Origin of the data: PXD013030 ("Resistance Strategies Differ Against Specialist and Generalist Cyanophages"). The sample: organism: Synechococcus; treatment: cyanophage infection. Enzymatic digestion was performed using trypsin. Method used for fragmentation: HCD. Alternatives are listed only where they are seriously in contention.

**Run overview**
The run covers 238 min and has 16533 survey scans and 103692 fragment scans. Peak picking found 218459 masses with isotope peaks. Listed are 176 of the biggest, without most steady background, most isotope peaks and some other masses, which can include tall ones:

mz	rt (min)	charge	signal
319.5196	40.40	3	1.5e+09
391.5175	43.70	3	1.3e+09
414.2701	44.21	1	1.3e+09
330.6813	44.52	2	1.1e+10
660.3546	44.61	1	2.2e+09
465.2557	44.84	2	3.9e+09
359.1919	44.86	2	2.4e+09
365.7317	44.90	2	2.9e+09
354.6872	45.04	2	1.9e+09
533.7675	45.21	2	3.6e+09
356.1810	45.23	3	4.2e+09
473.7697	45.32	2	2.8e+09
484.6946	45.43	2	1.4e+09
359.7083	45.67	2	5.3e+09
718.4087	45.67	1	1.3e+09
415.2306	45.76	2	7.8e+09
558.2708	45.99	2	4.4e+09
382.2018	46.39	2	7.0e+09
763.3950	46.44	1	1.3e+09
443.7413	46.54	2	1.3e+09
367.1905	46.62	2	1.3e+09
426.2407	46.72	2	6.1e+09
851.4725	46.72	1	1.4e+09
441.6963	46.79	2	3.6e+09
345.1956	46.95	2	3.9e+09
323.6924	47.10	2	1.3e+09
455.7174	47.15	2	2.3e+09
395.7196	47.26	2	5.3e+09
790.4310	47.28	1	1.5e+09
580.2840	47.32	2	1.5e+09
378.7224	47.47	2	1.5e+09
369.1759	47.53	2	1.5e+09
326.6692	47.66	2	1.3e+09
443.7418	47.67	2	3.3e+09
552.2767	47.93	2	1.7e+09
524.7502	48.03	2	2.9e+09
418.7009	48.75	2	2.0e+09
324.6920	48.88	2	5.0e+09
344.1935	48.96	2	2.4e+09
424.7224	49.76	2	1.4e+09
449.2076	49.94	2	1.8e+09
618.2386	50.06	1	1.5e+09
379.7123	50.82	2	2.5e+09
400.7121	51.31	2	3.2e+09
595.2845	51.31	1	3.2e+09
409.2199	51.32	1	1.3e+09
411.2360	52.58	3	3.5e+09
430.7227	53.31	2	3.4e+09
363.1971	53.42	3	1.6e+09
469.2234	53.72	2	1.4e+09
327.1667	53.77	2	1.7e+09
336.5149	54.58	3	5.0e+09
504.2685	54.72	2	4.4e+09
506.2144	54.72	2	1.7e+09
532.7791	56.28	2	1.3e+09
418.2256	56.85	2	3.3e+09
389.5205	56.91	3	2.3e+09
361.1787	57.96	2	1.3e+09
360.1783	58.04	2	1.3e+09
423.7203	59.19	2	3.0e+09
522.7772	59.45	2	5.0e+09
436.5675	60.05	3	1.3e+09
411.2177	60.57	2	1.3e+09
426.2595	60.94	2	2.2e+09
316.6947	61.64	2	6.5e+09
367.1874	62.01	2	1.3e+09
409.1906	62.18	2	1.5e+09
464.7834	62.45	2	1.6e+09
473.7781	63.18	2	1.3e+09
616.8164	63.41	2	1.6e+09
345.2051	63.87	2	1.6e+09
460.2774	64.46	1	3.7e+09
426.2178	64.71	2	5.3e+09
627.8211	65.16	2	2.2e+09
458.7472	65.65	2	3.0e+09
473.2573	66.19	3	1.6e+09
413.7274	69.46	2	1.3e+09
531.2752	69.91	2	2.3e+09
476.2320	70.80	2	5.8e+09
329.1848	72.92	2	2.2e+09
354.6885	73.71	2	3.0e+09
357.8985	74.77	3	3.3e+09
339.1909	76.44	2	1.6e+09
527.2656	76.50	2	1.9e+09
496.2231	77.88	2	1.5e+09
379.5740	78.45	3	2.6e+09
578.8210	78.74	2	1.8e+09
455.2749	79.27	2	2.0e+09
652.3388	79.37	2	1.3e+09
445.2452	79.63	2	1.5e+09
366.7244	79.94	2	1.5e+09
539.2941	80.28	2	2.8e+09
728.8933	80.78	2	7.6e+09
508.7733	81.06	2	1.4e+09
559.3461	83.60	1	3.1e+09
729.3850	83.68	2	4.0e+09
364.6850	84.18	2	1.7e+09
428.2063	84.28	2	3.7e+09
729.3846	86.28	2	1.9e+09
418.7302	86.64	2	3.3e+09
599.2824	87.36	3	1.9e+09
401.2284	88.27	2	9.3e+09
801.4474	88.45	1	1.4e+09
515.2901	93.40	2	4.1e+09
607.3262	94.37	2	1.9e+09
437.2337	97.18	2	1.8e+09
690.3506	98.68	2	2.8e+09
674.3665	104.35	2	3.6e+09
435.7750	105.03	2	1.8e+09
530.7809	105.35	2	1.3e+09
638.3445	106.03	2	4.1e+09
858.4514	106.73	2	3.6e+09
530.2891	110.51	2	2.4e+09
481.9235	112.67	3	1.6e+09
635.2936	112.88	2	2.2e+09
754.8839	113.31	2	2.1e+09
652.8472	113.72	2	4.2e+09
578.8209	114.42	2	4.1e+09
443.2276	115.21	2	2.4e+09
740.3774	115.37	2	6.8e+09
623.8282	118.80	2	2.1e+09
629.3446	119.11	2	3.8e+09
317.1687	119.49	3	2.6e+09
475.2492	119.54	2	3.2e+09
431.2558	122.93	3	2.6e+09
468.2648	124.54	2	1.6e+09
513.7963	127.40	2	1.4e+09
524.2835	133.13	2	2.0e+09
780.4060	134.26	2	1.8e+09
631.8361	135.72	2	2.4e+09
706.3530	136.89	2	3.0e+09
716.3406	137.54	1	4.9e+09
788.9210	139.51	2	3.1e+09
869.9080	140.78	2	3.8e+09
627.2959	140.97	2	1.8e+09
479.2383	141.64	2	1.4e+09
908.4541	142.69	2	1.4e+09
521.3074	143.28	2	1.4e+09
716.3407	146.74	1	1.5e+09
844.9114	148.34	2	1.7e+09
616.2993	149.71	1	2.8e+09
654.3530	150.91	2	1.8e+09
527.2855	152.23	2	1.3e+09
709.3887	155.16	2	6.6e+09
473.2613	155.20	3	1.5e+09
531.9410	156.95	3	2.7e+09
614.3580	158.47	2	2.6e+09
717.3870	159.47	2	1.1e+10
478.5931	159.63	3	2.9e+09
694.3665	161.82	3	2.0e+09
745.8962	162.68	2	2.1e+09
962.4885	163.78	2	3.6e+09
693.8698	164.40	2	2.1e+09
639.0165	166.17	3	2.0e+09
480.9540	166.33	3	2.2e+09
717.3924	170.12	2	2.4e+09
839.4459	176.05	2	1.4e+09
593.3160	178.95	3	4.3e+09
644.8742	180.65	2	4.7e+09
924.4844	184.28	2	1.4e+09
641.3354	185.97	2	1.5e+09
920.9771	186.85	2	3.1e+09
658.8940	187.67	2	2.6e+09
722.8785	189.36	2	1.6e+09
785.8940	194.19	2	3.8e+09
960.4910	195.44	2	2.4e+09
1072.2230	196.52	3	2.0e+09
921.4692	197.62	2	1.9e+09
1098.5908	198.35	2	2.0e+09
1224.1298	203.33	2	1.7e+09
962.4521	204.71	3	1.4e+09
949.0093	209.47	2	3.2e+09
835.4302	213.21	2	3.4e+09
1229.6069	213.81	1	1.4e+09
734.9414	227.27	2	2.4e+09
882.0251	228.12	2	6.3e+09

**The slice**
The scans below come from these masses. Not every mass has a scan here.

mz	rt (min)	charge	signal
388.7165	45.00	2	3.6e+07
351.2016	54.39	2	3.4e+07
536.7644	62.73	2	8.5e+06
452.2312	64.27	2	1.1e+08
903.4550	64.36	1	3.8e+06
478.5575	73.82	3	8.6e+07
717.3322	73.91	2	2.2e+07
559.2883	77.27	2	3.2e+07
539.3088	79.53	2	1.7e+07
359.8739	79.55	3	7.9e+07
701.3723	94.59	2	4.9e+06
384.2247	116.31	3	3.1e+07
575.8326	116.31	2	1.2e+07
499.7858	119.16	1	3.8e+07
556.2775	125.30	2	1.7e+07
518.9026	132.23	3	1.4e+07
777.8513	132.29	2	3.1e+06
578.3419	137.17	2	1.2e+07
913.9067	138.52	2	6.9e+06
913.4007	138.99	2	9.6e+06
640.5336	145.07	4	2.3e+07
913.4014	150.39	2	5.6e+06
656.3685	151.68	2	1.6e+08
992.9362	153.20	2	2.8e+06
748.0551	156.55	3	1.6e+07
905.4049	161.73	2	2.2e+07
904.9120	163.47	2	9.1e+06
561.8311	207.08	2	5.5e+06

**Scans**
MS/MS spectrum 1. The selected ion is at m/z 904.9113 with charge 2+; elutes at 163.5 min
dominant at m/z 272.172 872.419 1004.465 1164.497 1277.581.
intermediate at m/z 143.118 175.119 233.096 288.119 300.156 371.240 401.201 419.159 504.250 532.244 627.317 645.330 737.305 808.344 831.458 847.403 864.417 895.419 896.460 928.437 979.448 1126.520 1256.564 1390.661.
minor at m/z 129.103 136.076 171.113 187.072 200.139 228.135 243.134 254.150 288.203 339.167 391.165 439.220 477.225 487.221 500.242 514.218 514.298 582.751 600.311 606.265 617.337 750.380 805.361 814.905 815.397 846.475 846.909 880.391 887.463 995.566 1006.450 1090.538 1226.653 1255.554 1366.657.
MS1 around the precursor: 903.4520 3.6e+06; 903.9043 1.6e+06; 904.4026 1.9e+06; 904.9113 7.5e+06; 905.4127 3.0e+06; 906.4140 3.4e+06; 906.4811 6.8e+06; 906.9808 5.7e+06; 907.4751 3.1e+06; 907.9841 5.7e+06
Best match: MTGELIC[Carbamidomethyl]PVAMENGMR (0.99)
Assigned peaks: y(1) at 175.119 | y(4) at 477.225 | y(5) at 606.265 | y(6) at 737.305 | y(7) at 808.344 | y(9) at 1004.465 | y(10) at 1164.497 | y(10)++ at 582.751 | y(11) at 1277.581 | y(12) at 1390.661 | b(2) at 233.096 | b(4) at 419.159 | b(5) at 532.244 | b(6) at 645.330 | b(7) at 805.361 | b(6)-H2O at 627.317 | a(4) at 391.165 | a(5) at 504.250 | a(6) at 617.337 | int(VA-CO) at 143.118 | int(VA) at 171.113 | int(GE) at 187.072 | int(EL) at 243.134 | int(TGE) at 288.119 | int(GEL) at 300.156 | int(TGEL) at 401.201

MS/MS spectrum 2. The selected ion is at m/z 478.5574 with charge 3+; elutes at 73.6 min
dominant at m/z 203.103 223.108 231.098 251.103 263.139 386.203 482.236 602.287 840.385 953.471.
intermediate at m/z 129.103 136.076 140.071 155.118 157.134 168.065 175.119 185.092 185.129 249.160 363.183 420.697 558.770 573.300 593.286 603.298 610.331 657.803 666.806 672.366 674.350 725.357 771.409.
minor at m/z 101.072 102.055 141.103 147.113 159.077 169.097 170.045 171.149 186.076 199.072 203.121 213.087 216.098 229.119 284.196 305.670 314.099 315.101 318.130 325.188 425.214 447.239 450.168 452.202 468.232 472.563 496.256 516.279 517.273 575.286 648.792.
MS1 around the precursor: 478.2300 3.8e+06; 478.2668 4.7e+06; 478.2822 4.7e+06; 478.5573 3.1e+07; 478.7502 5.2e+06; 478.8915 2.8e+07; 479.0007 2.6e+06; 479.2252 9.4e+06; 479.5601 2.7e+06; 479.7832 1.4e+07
Best match: TESYIDDKGSYR (0.99)
Assigned peaks: y(1) at 175.119 | y(3) at 425.214 | y(4) at 482.236 | y(5) at 610.331 | y(5)++ at 305.670 | y(6) at 725.357 | y(6)++ at 363.183 | y(7) at 840.385 | y(7)++ at 420.697 | y(8) at 953.471 | y(9)++ at 558.770 | y(10)++ at 602.287 | y(11)++ at 666.806 | b(2) at 231.098 | b(3) at 318.130 | y(8)-H2O++ at 468.232 | y(10)-H2O++ at 593.286 | y(11)-H2O++ at 657.803 | b(2)-H2O at 213.087 | a(2) at 203.103 | int(SY-CO) at 223.108 | int(ID) at 229.119 | int(SY) at 251.103 | immonium E at 102.055 | immonium Y at 136.076

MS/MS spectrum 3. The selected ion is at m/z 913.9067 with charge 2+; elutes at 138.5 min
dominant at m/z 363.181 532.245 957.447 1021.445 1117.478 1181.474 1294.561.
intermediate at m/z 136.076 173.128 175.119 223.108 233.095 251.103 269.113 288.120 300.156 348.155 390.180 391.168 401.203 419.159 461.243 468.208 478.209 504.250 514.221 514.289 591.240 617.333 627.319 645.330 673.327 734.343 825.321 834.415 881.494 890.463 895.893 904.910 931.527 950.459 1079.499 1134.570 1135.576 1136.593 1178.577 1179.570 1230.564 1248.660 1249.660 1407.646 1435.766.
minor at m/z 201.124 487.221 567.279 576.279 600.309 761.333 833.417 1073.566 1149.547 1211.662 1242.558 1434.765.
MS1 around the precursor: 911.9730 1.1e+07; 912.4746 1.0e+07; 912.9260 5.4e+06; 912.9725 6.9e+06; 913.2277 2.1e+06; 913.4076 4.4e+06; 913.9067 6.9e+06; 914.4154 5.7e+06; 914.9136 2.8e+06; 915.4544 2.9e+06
Best match: MTGELIC[Carbamidomethyl]PVAM[Oxidation]EN[Deamidated]GMR as its M+1 isotope (0.45)
Assigned peaks: y(1) at 175.119 | y(3) at 363.181 | y(4) at 478.209 | y(7) at 825.321 | y(9) at 1021.445 | y(10) at 1181.474 | y(10)++ at 591.240 | y(11) at 1294.561 | y(12) at 1407.646 | b(2) at 233.095 | b(4) at 419.159 | b(5) at 532.245 | b(6) at 645.330 | y(9)-CH4SO at 957.447 | y(10)-CH4SO at 1117.478 | y(11)-CH4SO at 1230.564 | b(6)-H2O at 627.319 | a(4) at 391.168 | a(5) at 504.250 | a(6) at 617.333 | int(TGE) at 288.120 | int(GEL) at 300.156 | int(TGEL) at 401.203

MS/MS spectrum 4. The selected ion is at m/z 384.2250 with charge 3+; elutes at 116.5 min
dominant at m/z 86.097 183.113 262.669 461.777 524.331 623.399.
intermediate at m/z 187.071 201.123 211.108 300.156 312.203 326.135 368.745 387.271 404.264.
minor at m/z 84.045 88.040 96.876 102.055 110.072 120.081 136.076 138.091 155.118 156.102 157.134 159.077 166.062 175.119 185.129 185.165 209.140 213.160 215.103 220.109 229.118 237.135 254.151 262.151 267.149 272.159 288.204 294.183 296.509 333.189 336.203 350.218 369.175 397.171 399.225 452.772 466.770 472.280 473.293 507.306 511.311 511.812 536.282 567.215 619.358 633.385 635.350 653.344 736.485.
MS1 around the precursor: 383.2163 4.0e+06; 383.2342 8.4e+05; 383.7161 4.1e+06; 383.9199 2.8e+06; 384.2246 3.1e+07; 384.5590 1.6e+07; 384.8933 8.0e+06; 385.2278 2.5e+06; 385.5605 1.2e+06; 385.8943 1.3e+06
Best match: EVDAIVHVIR (0.99)
Assigned peaks: y(1) at 175.119 | y(2) at 288.204 | y(3) at 387.271 | y(4) at 524.331 | y(4)++ at 262.669 | y(5) at 623.399 | y(5)++ at 312.203 | y(6) at 736.485 | y(6)++ at 368.745 | y(7)++ at 404.264 | y(8)++ at 461.777 | y(9)++ at 511.311 | b(2) at 229.118 | y(4)-NH3 at 507.306 | y(8)-H2O++ at 452.772 | b(2)-H2O at 211.108 | b(3)-H2O at 326.135 | b(4)-H2O at 397.171 | a(1) at 102.055 | a(2) at 201.123 | int(AI-CO) at 157.134 | int(DA-CO) at 159.077 | int(AI) at 185.129 | int(IV-CO) at 185.165 | int(DA) at 187.071 | int(VH-CO) at 209.140 | int(IV) at 213.160 | int(VD) at 215.103 | int(VH) at 237.135 | int(DAI) at 300.156 | int(VHV) at 336.203 | int(IVH) at 350.218 | int(VDAI) at 399.225 | immonium E-H2O at 84.045 | immonium L/I at 86.097 | immonium D at 88.040 | immonium H at 110.072 | y(9)++ iso1 at 511.812

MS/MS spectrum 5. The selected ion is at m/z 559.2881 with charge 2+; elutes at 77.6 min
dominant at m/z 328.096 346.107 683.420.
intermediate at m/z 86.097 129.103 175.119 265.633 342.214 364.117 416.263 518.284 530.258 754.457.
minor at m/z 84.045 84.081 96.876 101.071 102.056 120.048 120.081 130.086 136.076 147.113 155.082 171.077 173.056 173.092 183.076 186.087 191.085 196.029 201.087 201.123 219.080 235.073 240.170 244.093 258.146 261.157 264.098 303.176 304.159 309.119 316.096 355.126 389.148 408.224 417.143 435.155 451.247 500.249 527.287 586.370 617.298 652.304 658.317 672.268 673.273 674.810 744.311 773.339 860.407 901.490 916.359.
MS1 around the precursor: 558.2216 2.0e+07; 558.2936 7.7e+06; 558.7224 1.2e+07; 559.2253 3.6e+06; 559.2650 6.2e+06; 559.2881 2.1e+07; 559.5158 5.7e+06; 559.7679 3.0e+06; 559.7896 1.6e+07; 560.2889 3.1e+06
Best match: ESM[Oxidation]APGIIQR (0.99)
Assigned peaks: y(1) at 175.119 | y(2) at 303.176 | y(3) at 416.263 | y(5) at 586.370 | y(6) at 683.420 | y(6)++ at 342.214 | y(7) at 754.457 | y(8) at 901.490 | y(8)++ at 451.247 | b(3) at 364.117 | b(4) at 435.155 | b(3)-H2O at 346.107 | b(4)-H2O at 417.143 | a(1) at 102.056 | parent-CH4SO++ at 527.287 | int(PG) at 155.082 | int(M[Oxidation]A-CO) at 191.085 | int(M[Oxidation]A) at 219.080 | int(SM[Oxidation]) at 235.073 | immonium E-H2O at 84.045 | immonium L/I at 86.097 | immonium Q at 101.071

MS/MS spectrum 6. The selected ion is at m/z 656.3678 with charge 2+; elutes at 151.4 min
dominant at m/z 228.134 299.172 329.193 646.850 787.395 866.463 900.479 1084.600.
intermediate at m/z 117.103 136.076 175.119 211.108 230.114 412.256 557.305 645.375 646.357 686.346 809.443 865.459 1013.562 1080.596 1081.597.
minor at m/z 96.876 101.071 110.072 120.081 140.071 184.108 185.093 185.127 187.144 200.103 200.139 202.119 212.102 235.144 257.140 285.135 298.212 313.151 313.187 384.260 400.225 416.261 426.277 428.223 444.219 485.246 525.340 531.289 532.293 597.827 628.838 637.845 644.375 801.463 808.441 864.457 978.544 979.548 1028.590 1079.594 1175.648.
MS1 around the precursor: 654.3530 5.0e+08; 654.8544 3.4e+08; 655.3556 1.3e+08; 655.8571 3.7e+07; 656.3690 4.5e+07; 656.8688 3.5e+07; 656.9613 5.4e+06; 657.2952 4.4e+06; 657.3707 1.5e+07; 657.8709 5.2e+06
Best match: VQALITELDPGR (0.99)
Assigned peaks: y(1) at 175.119 | y(3) at 329.193 | y(4) at 444.219 | y(5) at 557.305 | y(6) at 686.346 | y(7) at 787.395 | y(8) at 900.479 | y(9) at 1013.562 | y(10) at 1084.600 | b(2) at 228.134 | b(3) at 299.172 | b(4) at 412.256 | b(5) at 525.340 | b(10) at 1080.596 | y(11)-H2O++ at 597.827 | b(2)-NH3 at 211.108 | a(2) at 200.139 | a(4) at 384.260 | int(AL) at 185.127 | int(QA) at 200.103 | int(ALI) at 298.212 | int(QAL) at 313.187 | immonium Q at 101.071 | b(10) iso1 at 1081.597

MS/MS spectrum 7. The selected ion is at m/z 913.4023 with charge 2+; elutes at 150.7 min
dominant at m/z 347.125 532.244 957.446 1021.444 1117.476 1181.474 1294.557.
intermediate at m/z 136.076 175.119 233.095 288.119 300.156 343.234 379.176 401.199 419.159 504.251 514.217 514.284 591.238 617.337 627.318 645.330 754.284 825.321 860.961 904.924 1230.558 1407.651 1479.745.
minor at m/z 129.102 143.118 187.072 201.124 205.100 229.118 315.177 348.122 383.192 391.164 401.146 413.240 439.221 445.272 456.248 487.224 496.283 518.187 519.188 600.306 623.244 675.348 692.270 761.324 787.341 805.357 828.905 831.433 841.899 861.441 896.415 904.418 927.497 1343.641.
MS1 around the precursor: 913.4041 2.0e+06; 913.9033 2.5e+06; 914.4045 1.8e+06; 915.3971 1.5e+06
Compared with scan 1, this peptide measures about 16.98 Da heavier. Shared peaks include that scan's b(2), b(4), b(5), b(6), b(7) and y(1). Moved by the same mass: that scan's y(5) to 623.244, y(6) to 754.284, y(7) to 825.321, y(9) to 1021.444, y(10) to 1181.474.
Best match: MTGELIC[Carbamidomethyl]PVAMEN[Deamidated]GM[Oxidation]R (0.98)
Assigned peaks: y(1) at 175.119 | y(3) at 379.176 | y(5) at 623.244 | y(6) at 754.284 | y(7) at 825.321 | y(9) at 1021.444 | y(10) at 1181.474 | y(10)++ at 591.238 | y(11) at 1294.557 | y(12) at 1407.651 | b(2) at 233.095 | b(4) at 419.159 | b(5) at 532.244 | b(6) at 645.330 | b(7) at 805.357 | y(3)-CH4SO at 315.177 | y(7)-CH4SO at 761.324 | y(9)-CH4SO at 957.446 | y(10)-CH4SO at 1117.476 | y(11)-CH4SO at 1230.558 | y(12)-CH4SO at 1343.641 | b(4)-H2O at 401.146 | b(6)-H2O at 627.318 | b(7)-H2O at 787.341 | a(2) at 205.100 | a(4) at 391.164 | a(5) at 504.251 | int(GE) at 187.072 | int(TGE) at 288.119 | int(GEL) at 300.156 | int(GELI) at 413.240

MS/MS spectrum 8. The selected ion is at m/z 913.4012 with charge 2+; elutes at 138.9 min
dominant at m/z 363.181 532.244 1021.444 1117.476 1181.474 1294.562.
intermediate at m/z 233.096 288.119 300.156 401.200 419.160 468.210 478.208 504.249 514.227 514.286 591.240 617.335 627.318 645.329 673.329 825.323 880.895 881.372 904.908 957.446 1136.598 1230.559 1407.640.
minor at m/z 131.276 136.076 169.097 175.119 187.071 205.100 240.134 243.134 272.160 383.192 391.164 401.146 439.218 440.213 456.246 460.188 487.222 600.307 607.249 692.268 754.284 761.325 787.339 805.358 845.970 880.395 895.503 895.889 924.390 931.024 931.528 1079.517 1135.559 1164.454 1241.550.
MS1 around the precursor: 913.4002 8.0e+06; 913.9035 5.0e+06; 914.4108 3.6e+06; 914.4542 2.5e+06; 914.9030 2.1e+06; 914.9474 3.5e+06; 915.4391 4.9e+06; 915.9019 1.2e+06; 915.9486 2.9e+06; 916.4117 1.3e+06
The same precursor as scan 7, but 12 min earlier. A modification may sit on another residue here, which would move the fragments between the two sites. Shared peaks include scan 7's y(1), y(6), y(7), y(9), y(10), y(10)++, y(11) and y(12).
Best match: MTGELIC[Carbamidomethyl]PVAM[Oxidation]EN[Deamidated]GMR (0.99)
Assigned peaks: y(1) at 175.119 | y(3) at 363.181 | y(4) at 478.208 | y(5) at 607.249 | y(6) at 754.284 | y(7) at 825.323 | y(8) at 924.390 | y(9) at 1021.444 | y(10) at 1181.474 | y(10)++ at 591.240 | y(11) at 1294.562 | y(12) at 1407.640 | b(2) at 233.096 | b(4) at 419.160 | b(5) at 532.244 | b(6) at 645.329 | b(7) at 805.358 | y(7)-CH4SO at 761.325 | y(9)-CH4SO at 957.446 | y(10)-CH4SO at 1117.476 | y(10)-NH3 at 1164.454 | y(11)-CH4SO at 1230.559 | b(4)-H2O at 401.146 | b(6)-H2O at 627.318 | a(2) at 205.100 | a(4) at 391.164 | a(5) at 504.249 | a(6) at 617.335 | int(GE) at 187.071 | int(EL) at 243.134 | int(TGE) at 288.119 | int(GEL) at 300.156 | int(TGEL) at 401.200

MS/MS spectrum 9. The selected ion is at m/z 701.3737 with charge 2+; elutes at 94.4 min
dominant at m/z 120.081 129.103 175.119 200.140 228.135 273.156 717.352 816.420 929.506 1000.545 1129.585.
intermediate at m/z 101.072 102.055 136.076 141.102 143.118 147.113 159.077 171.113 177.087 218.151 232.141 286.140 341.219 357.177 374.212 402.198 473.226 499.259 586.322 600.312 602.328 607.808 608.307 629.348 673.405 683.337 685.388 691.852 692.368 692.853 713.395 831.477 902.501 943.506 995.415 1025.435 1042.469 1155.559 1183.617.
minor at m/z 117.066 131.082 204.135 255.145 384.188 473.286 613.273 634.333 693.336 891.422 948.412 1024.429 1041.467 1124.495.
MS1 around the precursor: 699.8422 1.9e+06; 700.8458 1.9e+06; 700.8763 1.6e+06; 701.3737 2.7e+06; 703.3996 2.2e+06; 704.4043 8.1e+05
Best match: [Carbamidomethyl]-SKEALVDEVAQR (0.75); or SK[Carbamidomethyl]EALVDEVAQR (0.10)
The doubt is over which residue is modified.
Assigned peaks for the first candidate: y(1) at 175.119 | y(3) at 374.212 | y(4) at 473.286 | y(5) at 602.328 | y(6) at 717.352 | y(7) at 816.420 | y(8) at 929.506 | y(9) at 1000.545 | y(10) at 1129.585 | y(11)++ at 629.348 | b(2) at 273.156 | b(3) at 402.198 | b(5) at 586.322 | b(6) at 685.388 | b(2)-H2O at 255.145 | b(3)-H2O at 384.188 | a(1) at 117.066 | parent-H2O++ at 692.368 | parent-NH3++ at 692.853 | int(VA-CO) at 143.118 | int(VA) at 171.113 | immonium Q at 101.072 | immonium E at 102.055

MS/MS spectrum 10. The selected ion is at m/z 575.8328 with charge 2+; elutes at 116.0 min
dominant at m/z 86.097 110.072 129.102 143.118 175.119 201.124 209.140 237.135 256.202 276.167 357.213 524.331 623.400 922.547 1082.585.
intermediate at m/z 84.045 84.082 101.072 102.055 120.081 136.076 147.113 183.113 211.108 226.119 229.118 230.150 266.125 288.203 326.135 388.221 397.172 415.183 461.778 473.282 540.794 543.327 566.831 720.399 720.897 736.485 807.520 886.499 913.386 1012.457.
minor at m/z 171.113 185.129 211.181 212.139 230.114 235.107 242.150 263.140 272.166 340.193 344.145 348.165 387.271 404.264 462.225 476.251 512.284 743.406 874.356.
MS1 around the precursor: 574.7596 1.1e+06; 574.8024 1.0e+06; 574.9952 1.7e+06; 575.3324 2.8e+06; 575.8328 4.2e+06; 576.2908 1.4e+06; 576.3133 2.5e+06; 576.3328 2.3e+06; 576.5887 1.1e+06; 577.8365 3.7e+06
The same neutral mass as scan 4, at another charge and at about the same time. Recurring here: scan 4's y(1), y(2), y(3), y(4), y(5), y(6), y(7)++ and y(8)++.
Best match: EVDAIVHVIR (0.99)
Assigned peaks: y(1) at 175.119 | y(2) at 288.203 | y(3) at 387.271 | y(4) at 524.331 | y(5) at 623.400 | y(6) at 736.485 | y(7) at 807.520 | y(7)++ at 404.264 | y(8) at 922.547 | y(8)++ at 461.778 | b(2) at 229.118 | b(3) at 344.145 | b(4) at 415.183 | b(2)-H2O at 211.108 | b(3)-H2O at 326.135 | b(4)-H2O at 397.172 | a(1) at 102.055 | a(2) at 201.124 | parent-H2O++ at 566.831 | immonium E-H2O at 84.045 | immonium L/I at 86.097 | immonium H at 110.072

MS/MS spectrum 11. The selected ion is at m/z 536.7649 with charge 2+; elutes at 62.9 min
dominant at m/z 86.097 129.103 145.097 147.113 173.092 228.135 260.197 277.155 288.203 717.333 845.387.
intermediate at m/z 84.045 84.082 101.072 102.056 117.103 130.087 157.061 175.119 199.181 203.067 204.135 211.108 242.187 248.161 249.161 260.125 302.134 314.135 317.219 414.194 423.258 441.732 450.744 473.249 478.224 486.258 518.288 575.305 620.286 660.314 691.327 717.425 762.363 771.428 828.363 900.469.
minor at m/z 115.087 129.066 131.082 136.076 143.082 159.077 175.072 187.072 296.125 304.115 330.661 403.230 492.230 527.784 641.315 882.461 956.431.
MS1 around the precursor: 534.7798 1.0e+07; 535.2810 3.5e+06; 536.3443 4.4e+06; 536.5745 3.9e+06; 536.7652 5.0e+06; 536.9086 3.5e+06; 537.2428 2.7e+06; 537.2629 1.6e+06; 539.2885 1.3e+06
Best match: VQQGPC[Carbamidomethyl]DLR (0.99)
Assigned peaks: y(1) at 175.119 | y(2) at 288.203 | y(3) at 403.230 | y(5) at 660.314 | y(5)++ at 330.661 | y(6) at 717.333 | y(7) at 845.387 | b(2) at 228.135 | y(7)-NH3 at 828.363 | y(7)-H2O++ at 414.194 | y(8)-NH3 at 956.431 | y(8)-H2O++ at 478.224 | b(2)-NH3 at 211.108 | immonium Q-NH3 at 84.045 | immonium L/I at 86.097 | immonium Q at 101.072

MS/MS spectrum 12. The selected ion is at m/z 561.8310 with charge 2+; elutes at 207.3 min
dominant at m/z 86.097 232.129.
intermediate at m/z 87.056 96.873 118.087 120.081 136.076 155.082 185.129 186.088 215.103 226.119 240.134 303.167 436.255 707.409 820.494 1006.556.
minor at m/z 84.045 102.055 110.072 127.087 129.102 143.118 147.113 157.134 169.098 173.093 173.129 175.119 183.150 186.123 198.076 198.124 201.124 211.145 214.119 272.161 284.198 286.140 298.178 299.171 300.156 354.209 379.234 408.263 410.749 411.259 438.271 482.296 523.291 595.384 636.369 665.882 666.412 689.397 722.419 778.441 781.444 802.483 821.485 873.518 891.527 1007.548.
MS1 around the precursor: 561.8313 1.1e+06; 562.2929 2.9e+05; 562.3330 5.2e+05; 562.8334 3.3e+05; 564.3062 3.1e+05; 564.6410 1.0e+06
Best match: GPAPLSLALANV (0.99)
Assigned peaks: y(1) at 118.087 | y(2) at 232.129 | y(3) at 303.167 | b(2) at 155.082 | b(3) at 226.119 | b(5) at 436.255 | b(6) at 523.291 | b(7) at 636.369 | b(8) at 707.409 | b(9) at 820.494 | b(10) at 891.527 | y(2)-H2O at 214.119 | y(2)-NH3 at 215.103 | y(3)-NH3 at 286.140 | b(8)-H2O at 689.397 | b(9)-H2O at 802.483 | b(10)-H2O at 873.518 | a(2) at 127.087 | a(3) at 198.124 | a(5) at 408.263 | int(LA-CO) at 157.134 | int(PA) at 169.098 | int(LS-CO) at 173.129 | int(PL-CO) at 183.150 | int(LA) at 185.129 | int(AN) at 186.088 | int(LS) at 201.124 | int(PL) at 211.145 | int(SLA) at 272.161 | int(PLS) at 298.178 | int(LAN) at 299.171 | int(PAPL) at 379.234 | int(PLSL) at 411.259 | int(PLSLA) at 482.296 | int(PLSLAL) at 595.384 | immonium L/I at 86.097 | immonium N at 87.056

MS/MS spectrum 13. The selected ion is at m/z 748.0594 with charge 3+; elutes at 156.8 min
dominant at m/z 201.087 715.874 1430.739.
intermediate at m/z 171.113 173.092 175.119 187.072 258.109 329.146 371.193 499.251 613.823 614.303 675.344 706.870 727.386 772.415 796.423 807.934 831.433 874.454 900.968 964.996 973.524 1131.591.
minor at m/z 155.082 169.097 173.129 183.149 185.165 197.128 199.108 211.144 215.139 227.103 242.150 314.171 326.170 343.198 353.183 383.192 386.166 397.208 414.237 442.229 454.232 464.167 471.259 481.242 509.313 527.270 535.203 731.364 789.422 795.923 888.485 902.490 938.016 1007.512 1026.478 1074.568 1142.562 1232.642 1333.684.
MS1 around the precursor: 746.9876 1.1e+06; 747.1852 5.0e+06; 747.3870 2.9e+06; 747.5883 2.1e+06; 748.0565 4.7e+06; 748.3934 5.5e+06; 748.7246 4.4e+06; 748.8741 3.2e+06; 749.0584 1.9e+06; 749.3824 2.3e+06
Best match: AELGAGEALPTTGTVFLSTHNR (0.90)
Assigned peaks: y(1) at 175.119 | y(4) at 527.270 | y(5) at 614.303 | y(6) at 727.386 | y(7) at 874.454 | y(8) at 973.524 | y(9) at 1074.568 | y(10) at 1131.591 | y(11) at 1232.642 | y(12) at 1333.684 | y(13) at 1430.739 | y(13)++ at 715.874 | y(14)++ at 772.415 | y(15)++ at 807.934 | y(17)++ at 900.968 | y(19)++ at 964.996 | b(2) at 201.087 | b(3) at 314.171 | b(4) at 371.193 | b(5) at 442.229 | b(6) at 499.251 | y(13)-H2O++ at 706.870 | b(4)-H2O at 353.183 | b(6)-H2O at 481.242 | a(2) at 173.092 | a(4) at 343.198 | a(5) at 414.237 | a(6) at 471.259 | int(LG) at 171.113 | int(LP-CO) at 183.149 | int(GE) at 187.072 | int(PT) at 199.108 | int(LP) at 211.144 | int(LGA) at 242.150 | int(AGE) at 258.109 | int(AGEA) at 329.146

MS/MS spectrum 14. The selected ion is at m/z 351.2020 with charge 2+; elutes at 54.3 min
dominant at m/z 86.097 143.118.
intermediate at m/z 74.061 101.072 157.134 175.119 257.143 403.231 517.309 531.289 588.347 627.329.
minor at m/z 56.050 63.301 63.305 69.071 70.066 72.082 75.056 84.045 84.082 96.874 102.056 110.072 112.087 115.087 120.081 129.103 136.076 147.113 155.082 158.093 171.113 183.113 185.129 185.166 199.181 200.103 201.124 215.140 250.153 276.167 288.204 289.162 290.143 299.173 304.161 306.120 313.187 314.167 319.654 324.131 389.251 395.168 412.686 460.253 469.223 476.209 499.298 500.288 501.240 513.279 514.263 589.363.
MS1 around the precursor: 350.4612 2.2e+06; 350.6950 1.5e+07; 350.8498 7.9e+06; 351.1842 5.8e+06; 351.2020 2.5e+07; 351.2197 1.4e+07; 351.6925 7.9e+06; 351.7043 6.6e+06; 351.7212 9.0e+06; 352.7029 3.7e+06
Best match: LGGADLR (0.35)
Assigned peaks: y(1) at 175.119 | y(2) at 288.204 | y(3) at 403.231 | y(5) at 531.289 | b(2) at 171.113 | b(4) at 299.173 | y(1)-NH3 at 158.093 | y(5)-H2O at 513.279 | y(5)-NH3 at 514.263 | y(5)-H2O++ at 257.143 | a(2) at 143.118 | immonium L/I at 86.097 | immonium R-NH3 at 112.087

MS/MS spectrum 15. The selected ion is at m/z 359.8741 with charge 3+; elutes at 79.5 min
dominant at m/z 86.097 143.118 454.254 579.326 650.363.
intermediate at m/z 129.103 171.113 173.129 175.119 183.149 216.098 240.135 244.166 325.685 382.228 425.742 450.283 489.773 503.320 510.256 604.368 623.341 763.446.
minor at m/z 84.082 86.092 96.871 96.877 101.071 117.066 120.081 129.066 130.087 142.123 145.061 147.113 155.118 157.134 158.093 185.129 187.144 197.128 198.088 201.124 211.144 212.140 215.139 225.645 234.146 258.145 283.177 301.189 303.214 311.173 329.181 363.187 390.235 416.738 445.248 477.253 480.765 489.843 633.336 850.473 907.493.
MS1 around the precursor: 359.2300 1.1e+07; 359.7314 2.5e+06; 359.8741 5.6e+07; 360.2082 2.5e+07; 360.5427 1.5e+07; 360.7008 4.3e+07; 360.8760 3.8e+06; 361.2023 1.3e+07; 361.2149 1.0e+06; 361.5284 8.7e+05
Best match: VAGSIAEFKR (0.99)
Assigned peaks: y(1) at 175.119 | y(2) at 303.214 | y(3) at 450.283 | y(3)++ at 225.645 | y(4) at 579.326 | y(5) at 650.363 | y(5)++ at 325.685 | y(6) at 763.446 | y(6)++ at 382.228 | y(7) at 850.473 | y(7)++ at 425.742 | y(8) at 907.493 | y(8)++ at 454.254 | y(9)++ at 489.773 | b(2) at 171.113 | y(1)-NH3 at 158.093 | y(5)-NH3 at 633.336 | y(7)-H2O++ at 416.738 | y(8)-H2O++ at 445.248 | y(9)-H2O++ at 480.765 | a(2) at 143.118 | int(AG-CO) at 101.071 | int(GS-CO) at 117.066 | int(AG) at 129.066 | int(GS) at 145.061 | int(IA-CO) at 157.134 | int(SI-CO) at 173.129 | int(IA) at 185.129 | int(AGS-H2O) at 198.088 | int(SI) at 201.124 | int(AGS) at 216.098 | int(GSI-H2O) at 240.135 | int(GSI) at 258.145 | int(AGSI) at 329.181 | immonium K-NH3 at 84.082 | immonium L/I at 86.097 | immonium F at 120.081

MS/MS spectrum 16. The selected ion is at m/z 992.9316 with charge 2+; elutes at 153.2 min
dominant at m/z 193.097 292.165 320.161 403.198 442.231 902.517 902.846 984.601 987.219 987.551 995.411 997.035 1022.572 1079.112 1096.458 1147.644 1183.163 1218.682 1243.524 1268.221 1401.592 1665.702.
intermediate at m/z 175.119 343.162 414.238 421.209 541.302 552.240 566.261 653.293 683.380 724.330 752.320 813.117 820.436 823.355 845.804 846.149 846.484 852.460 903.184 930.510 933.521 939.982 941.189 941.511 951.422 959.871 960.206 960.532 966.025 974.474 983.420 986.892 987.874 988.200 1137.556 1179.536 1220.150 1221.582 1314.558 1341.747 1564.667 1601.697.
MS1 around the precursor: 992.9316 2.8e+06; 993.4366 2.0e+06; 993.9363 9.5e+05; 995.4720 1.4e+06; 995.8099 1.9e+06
Best match: [Carbamidomethyl]-YVTYSAFTGDASVM[Oxidation]EDR (0.70)
Assigned peaks: y(1) at 175.119 | y(6) at 752.320 | y(7) at 823.355 | y(9) at 995.411 | y(10) at 1096.458 | y(11) at 1243.524 | y(12) at 1314.558 | y(13) at 1401.592 | y(14) at 1564.667 | y(15) at 1665.702 | b(2) at 320.161 | b(3) at 421.209 | y(15)-CH4SO at 1601.697 | b(3)-H2O at 403.198 | b(4)-H2O at 566.261 | b(5)-H2O at 653.293 | b(6)-H2O at 724.330 | a(1) at 193.097 | a(2) at 292.165

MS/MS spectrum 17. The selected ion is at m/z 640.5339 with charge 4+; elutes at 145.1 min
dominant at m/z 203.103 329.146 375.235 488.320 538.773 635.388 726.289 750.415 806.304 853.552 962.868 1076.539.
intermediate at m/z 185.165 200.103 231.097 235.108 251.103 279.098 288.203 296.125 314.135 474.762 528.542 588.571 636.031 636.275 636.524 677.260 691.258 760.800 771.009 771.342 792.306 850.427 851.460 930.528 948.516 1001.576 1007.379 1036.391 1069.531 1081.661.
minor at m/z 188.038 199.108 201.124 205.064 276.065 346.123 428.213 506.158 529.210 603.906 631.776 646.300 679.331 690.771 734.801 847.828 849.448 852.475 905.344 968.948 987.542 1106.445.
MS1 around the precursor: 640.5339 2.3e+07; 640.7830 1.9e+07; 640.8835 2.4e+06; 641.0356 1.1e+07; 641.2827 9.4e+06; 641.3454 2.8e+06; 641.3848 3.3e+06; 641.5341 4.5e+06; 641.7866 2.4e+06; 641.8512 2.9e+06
Best match: unassigned

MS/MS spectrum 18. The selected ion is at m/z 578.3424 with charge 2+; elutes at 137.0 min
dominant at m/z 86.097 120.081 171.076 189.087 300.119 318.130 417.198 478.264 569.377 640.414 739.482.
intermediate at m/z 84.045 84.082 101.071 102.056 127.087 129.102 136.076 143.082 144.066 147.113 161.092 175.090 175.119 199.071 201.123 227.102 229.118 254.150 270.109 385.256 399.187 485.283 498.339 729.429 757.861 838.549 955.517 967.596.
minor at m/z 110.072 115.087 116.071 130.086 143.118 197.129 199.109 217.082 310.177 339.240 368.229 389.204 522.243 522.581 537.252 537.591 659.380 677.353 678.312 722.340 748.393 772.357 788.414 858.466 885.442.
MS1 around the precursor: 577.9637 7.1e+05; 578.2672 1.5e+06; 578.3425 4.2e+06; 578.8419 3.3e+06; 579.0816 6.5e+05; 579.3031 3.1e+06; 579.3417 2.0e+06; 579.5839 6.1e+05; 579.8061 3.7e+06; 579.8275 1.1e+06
Best match: STEVVAALPLR (0.99)
Assigned peaks: y(1) at 175.119 | y(3) at 385.256 | y(4) at 498.339 | y(5) at 569.377 | y(6) at 640.414 | y(7) at 739.482 | y(8) at 838.549 | y(9) at 967.596 | b(2) at 189.087 | b(3) at 318.130 | b(4) at 417.198 | y(3)-NH3 at 368.229 | b(2)-H2O at 171.076 | b(3)-H2O at 300.119 | b(4)-H2O at 399.187 | a(2) at 161.092 | a(4) at 389.204 | int(AA-CO) at 115.087 | int(AA) at 143.082 | int(EV-CO) at 201.123 | int(EV) at 229.118 | immonium E-H2O at 84.045 | immonium L/I at 86.097 | immonium E at 102.056

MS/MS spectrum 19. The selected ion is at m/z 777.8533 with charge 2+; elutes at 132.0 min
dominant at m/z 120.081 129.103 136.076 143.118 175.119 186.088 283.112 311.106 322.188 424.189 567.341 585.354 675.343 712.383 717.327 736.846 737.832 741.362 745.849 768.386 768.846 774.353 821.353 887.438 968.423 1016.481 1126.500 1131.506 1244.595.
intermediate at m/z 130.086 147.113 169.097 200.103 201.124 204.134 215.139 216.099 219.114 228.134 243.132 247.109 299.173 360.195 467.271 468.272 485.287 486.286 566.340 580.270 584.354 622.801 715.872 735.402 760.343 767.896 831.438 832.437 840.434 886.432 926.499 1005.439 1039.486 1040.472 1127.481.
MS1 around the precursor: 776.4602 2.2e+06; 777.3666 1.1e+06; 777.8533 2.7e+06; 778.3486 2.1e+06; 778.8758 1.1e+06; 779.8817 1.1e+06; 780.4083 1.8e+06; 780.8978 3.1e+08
Best match: M[Oxidation]YLDEIGHEEFR (0.99)
Assigned peaks: y(1) at 175.119 | y(2) at 322.188 | y(4) at 580.270 | y(5) at 717.327 | y(6) at 774.353 | y(7) at 887.438 | y(8) at 1016.481 | y(9) at 1131.506 | y(10) at 1244.595 | y(10)++ at 622.801 | b(2) at 311.106 | b(3) at 424.189 | b(2)-CH4SO at 247.109 | b(3)-CH4SO at 360.195 | b(9)-CH4SO at 1040.472 | a(2) at 283.112 | parent-CH4SO++ at 745.849 | parent-H2O++ at 768.846 | immonium F at 120.081 | immonium Y at 136.076

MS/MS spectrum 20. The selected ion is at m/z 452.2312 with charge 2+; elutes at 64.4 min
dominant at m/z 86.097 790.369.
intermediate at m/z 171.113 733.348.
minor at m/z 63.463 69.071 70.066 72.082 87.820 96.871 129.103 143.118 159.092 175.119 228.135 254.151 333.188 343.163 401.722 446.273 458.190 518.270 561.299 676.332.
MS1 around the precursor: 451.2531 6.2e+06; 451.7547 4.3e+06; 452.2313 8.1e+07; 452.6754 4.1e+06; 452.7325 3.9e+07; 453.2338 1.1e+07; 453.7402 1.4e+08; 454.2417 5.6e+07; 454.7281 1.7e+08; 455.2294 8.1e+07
Best match: IGGDDLGTR (0.99)
Assigned peaks: y(1) at 175.119 | y(3) at 333.188 | y(4) at 446.273 | y(5) at 561.299 | y(6) at 676.332 | y(7) at 733.348 | y(8) at 790.369 | b(2) at 171.113 | b(3) at 228.135 | b(4) at 343.163 | b(5) at 458.190 | a(2) at 143.118 | immonium L/I at 86.097

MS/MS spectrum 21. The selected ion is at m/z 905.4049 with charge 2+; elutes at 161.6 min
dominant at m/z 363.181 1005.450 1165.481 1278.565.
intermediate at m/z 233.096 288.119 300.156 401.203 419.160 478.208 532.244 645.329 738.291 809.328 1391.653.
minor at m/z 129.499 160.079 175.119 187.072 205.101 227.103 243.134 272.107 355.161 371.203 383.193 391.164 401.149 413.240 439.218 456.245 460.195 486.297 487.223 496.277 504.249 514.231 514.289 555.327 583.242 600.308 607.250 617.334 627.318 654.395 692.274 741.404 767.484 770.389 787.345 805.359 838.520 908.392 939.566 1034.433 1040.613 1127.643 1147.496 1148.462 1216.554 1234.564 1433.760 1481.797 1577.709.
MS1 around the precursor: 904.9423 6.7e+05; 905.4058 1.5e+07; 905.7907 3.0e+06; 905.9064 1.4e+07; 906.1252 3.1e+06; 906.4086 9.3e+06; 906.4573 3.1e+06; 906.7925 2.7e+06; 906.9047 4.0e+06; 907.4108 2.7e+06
Compared with scan 1, this peptide measures about 0.99 Da heavier. Recurring here: scan 1's b(2), b(4), b(5), b(6), b(7) and y(1). Shifted by that mass: scan 1's y(4) to 478.208, y(5) to 607.250, y(6) to 738.291, y(7) to 809.328, y(9) to 1005.450.
Best match: MTGELIC[Carbamidomethyl]PVAMEN[Deamidated]GMR (0.99)
Assigned peaks: y(1) at 175.119 | y(3) at 363.181 | y(4) at 478.208 | y(5) at 607.250 | y(6) at 738.291 | y(7) at 809.328 | y(8) at 908.392 | y(9) at 1005.450 | y(10) at 1165.481 | y(10)++ at 583.242 | y(11) at 1278.565 | y(12) at 1391.653 | y(14) at 1577.709 | b(2) at 233.096 | b(4) at 419.160 | b(5) at 532.244 | b(6) at 645.329 | b(7) at 805.359 | y(4)-H2O at 460.195 | y(10)-NH3 at 1148.462 | b(3)-H2O at 272.107 | b(4)-H2O at 401.149 | b(5)-H2O at 514.231 | b(6)-H2O at 627.318 | b(7)-H2O at 787.345 | a(2) at 205.101 | a(4) at 391.164 | a(5) at 504.249 | a(6) at 617.334 | int(GE) at 187.072 | int(EL) at 243.134 | int(TGE) at 288.119 | int(GEL) at 300.156 | int(TGEL) at 401.203 | int(GELI) at 413.240

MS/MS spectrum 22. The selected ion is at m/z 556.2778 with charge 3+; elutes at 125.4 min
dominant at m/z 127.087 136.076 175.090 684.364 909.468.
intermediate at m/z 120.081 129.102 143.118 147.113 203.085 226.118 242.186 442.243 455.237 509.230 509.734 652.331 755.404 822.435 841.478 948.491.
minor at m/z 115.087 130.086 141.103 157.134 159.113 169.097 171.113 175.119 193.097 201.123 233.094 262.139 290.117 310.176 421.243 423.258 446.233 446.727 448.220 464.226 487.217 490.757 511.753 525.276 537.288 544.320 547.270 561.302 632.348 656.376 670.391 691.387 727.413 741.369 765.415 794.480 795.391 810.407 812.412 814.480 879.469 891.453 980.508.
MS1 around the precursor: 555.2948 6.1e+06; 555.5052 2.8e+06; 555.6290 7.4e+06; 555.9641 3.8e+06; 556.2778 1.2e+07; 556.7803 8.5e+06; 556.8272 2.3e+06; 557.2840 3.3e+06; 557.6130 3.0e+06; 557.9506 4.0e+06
Best match: unknown

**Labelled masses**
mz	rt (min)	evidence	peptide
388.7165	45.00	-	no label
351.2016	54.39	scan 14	LGGADLR (only a guess)
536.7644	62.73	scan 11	VQQGPC[Carbamidomethyl]DLR
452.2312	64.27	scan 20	IGGDDLGTR
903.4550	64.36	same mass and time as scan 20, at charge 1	IGGDDLGTR
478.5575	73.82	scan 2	TESYIDDKGSYR
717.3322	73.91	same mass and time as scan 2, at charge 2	TESYIDDKGSYR
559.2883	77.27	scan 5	ESM[Oxidation]APGIIQR
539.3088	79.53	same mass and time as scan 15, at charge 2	VAGSIAEFKR
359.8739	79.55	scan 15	VAGSIAEFKR
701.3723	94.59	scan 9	[Carbamidomethyl]-SKEALVDEVAQR (site uncertain)
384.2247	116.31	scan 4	EVDAIVHVIR
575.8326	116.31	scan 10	EVDAIVHVIR
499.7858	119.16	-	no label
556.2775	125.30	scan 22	no label
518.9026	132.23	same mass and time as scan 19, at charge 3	M[Oxidation]YLDEIGHEEFR
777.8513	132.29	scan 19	M[Oxidation]YLDEIGHEEFR
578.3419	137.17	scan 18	STEVVAALPLR
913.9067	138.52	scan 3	MTGELIC[Carbamidomethyl]PVAM[Oxidation]EN[Deamidated]GMR as its M+1 isotope (only a guess)
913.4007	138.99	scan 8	MTGELIC[Carbamidomethyl]PVAM[Oxidation]EN[Deamidated]GMR
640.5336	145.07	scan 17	no label
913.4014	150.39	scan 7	MTGELIC[Carbamidomethyl]PVAMEN[Deamidated]GM[Oxidation]R
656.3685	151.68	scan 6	VQALITELDPGR
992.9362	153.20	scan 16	[Carbamidomethyl]-YVTYSAFTGDASVM[Oxidation]EDR (uncertain)
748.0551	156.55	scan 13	AELGAGEALPTTGTVFLSTHNR
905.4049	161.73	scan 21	MTGELIC[Carbamidomethyl]PVAMEN[Deamidated]GMR
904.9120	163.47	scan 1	MTGELIC[Carbamidomethyl]PVAMENGMR
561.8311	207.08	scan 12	GPAPLSLALANV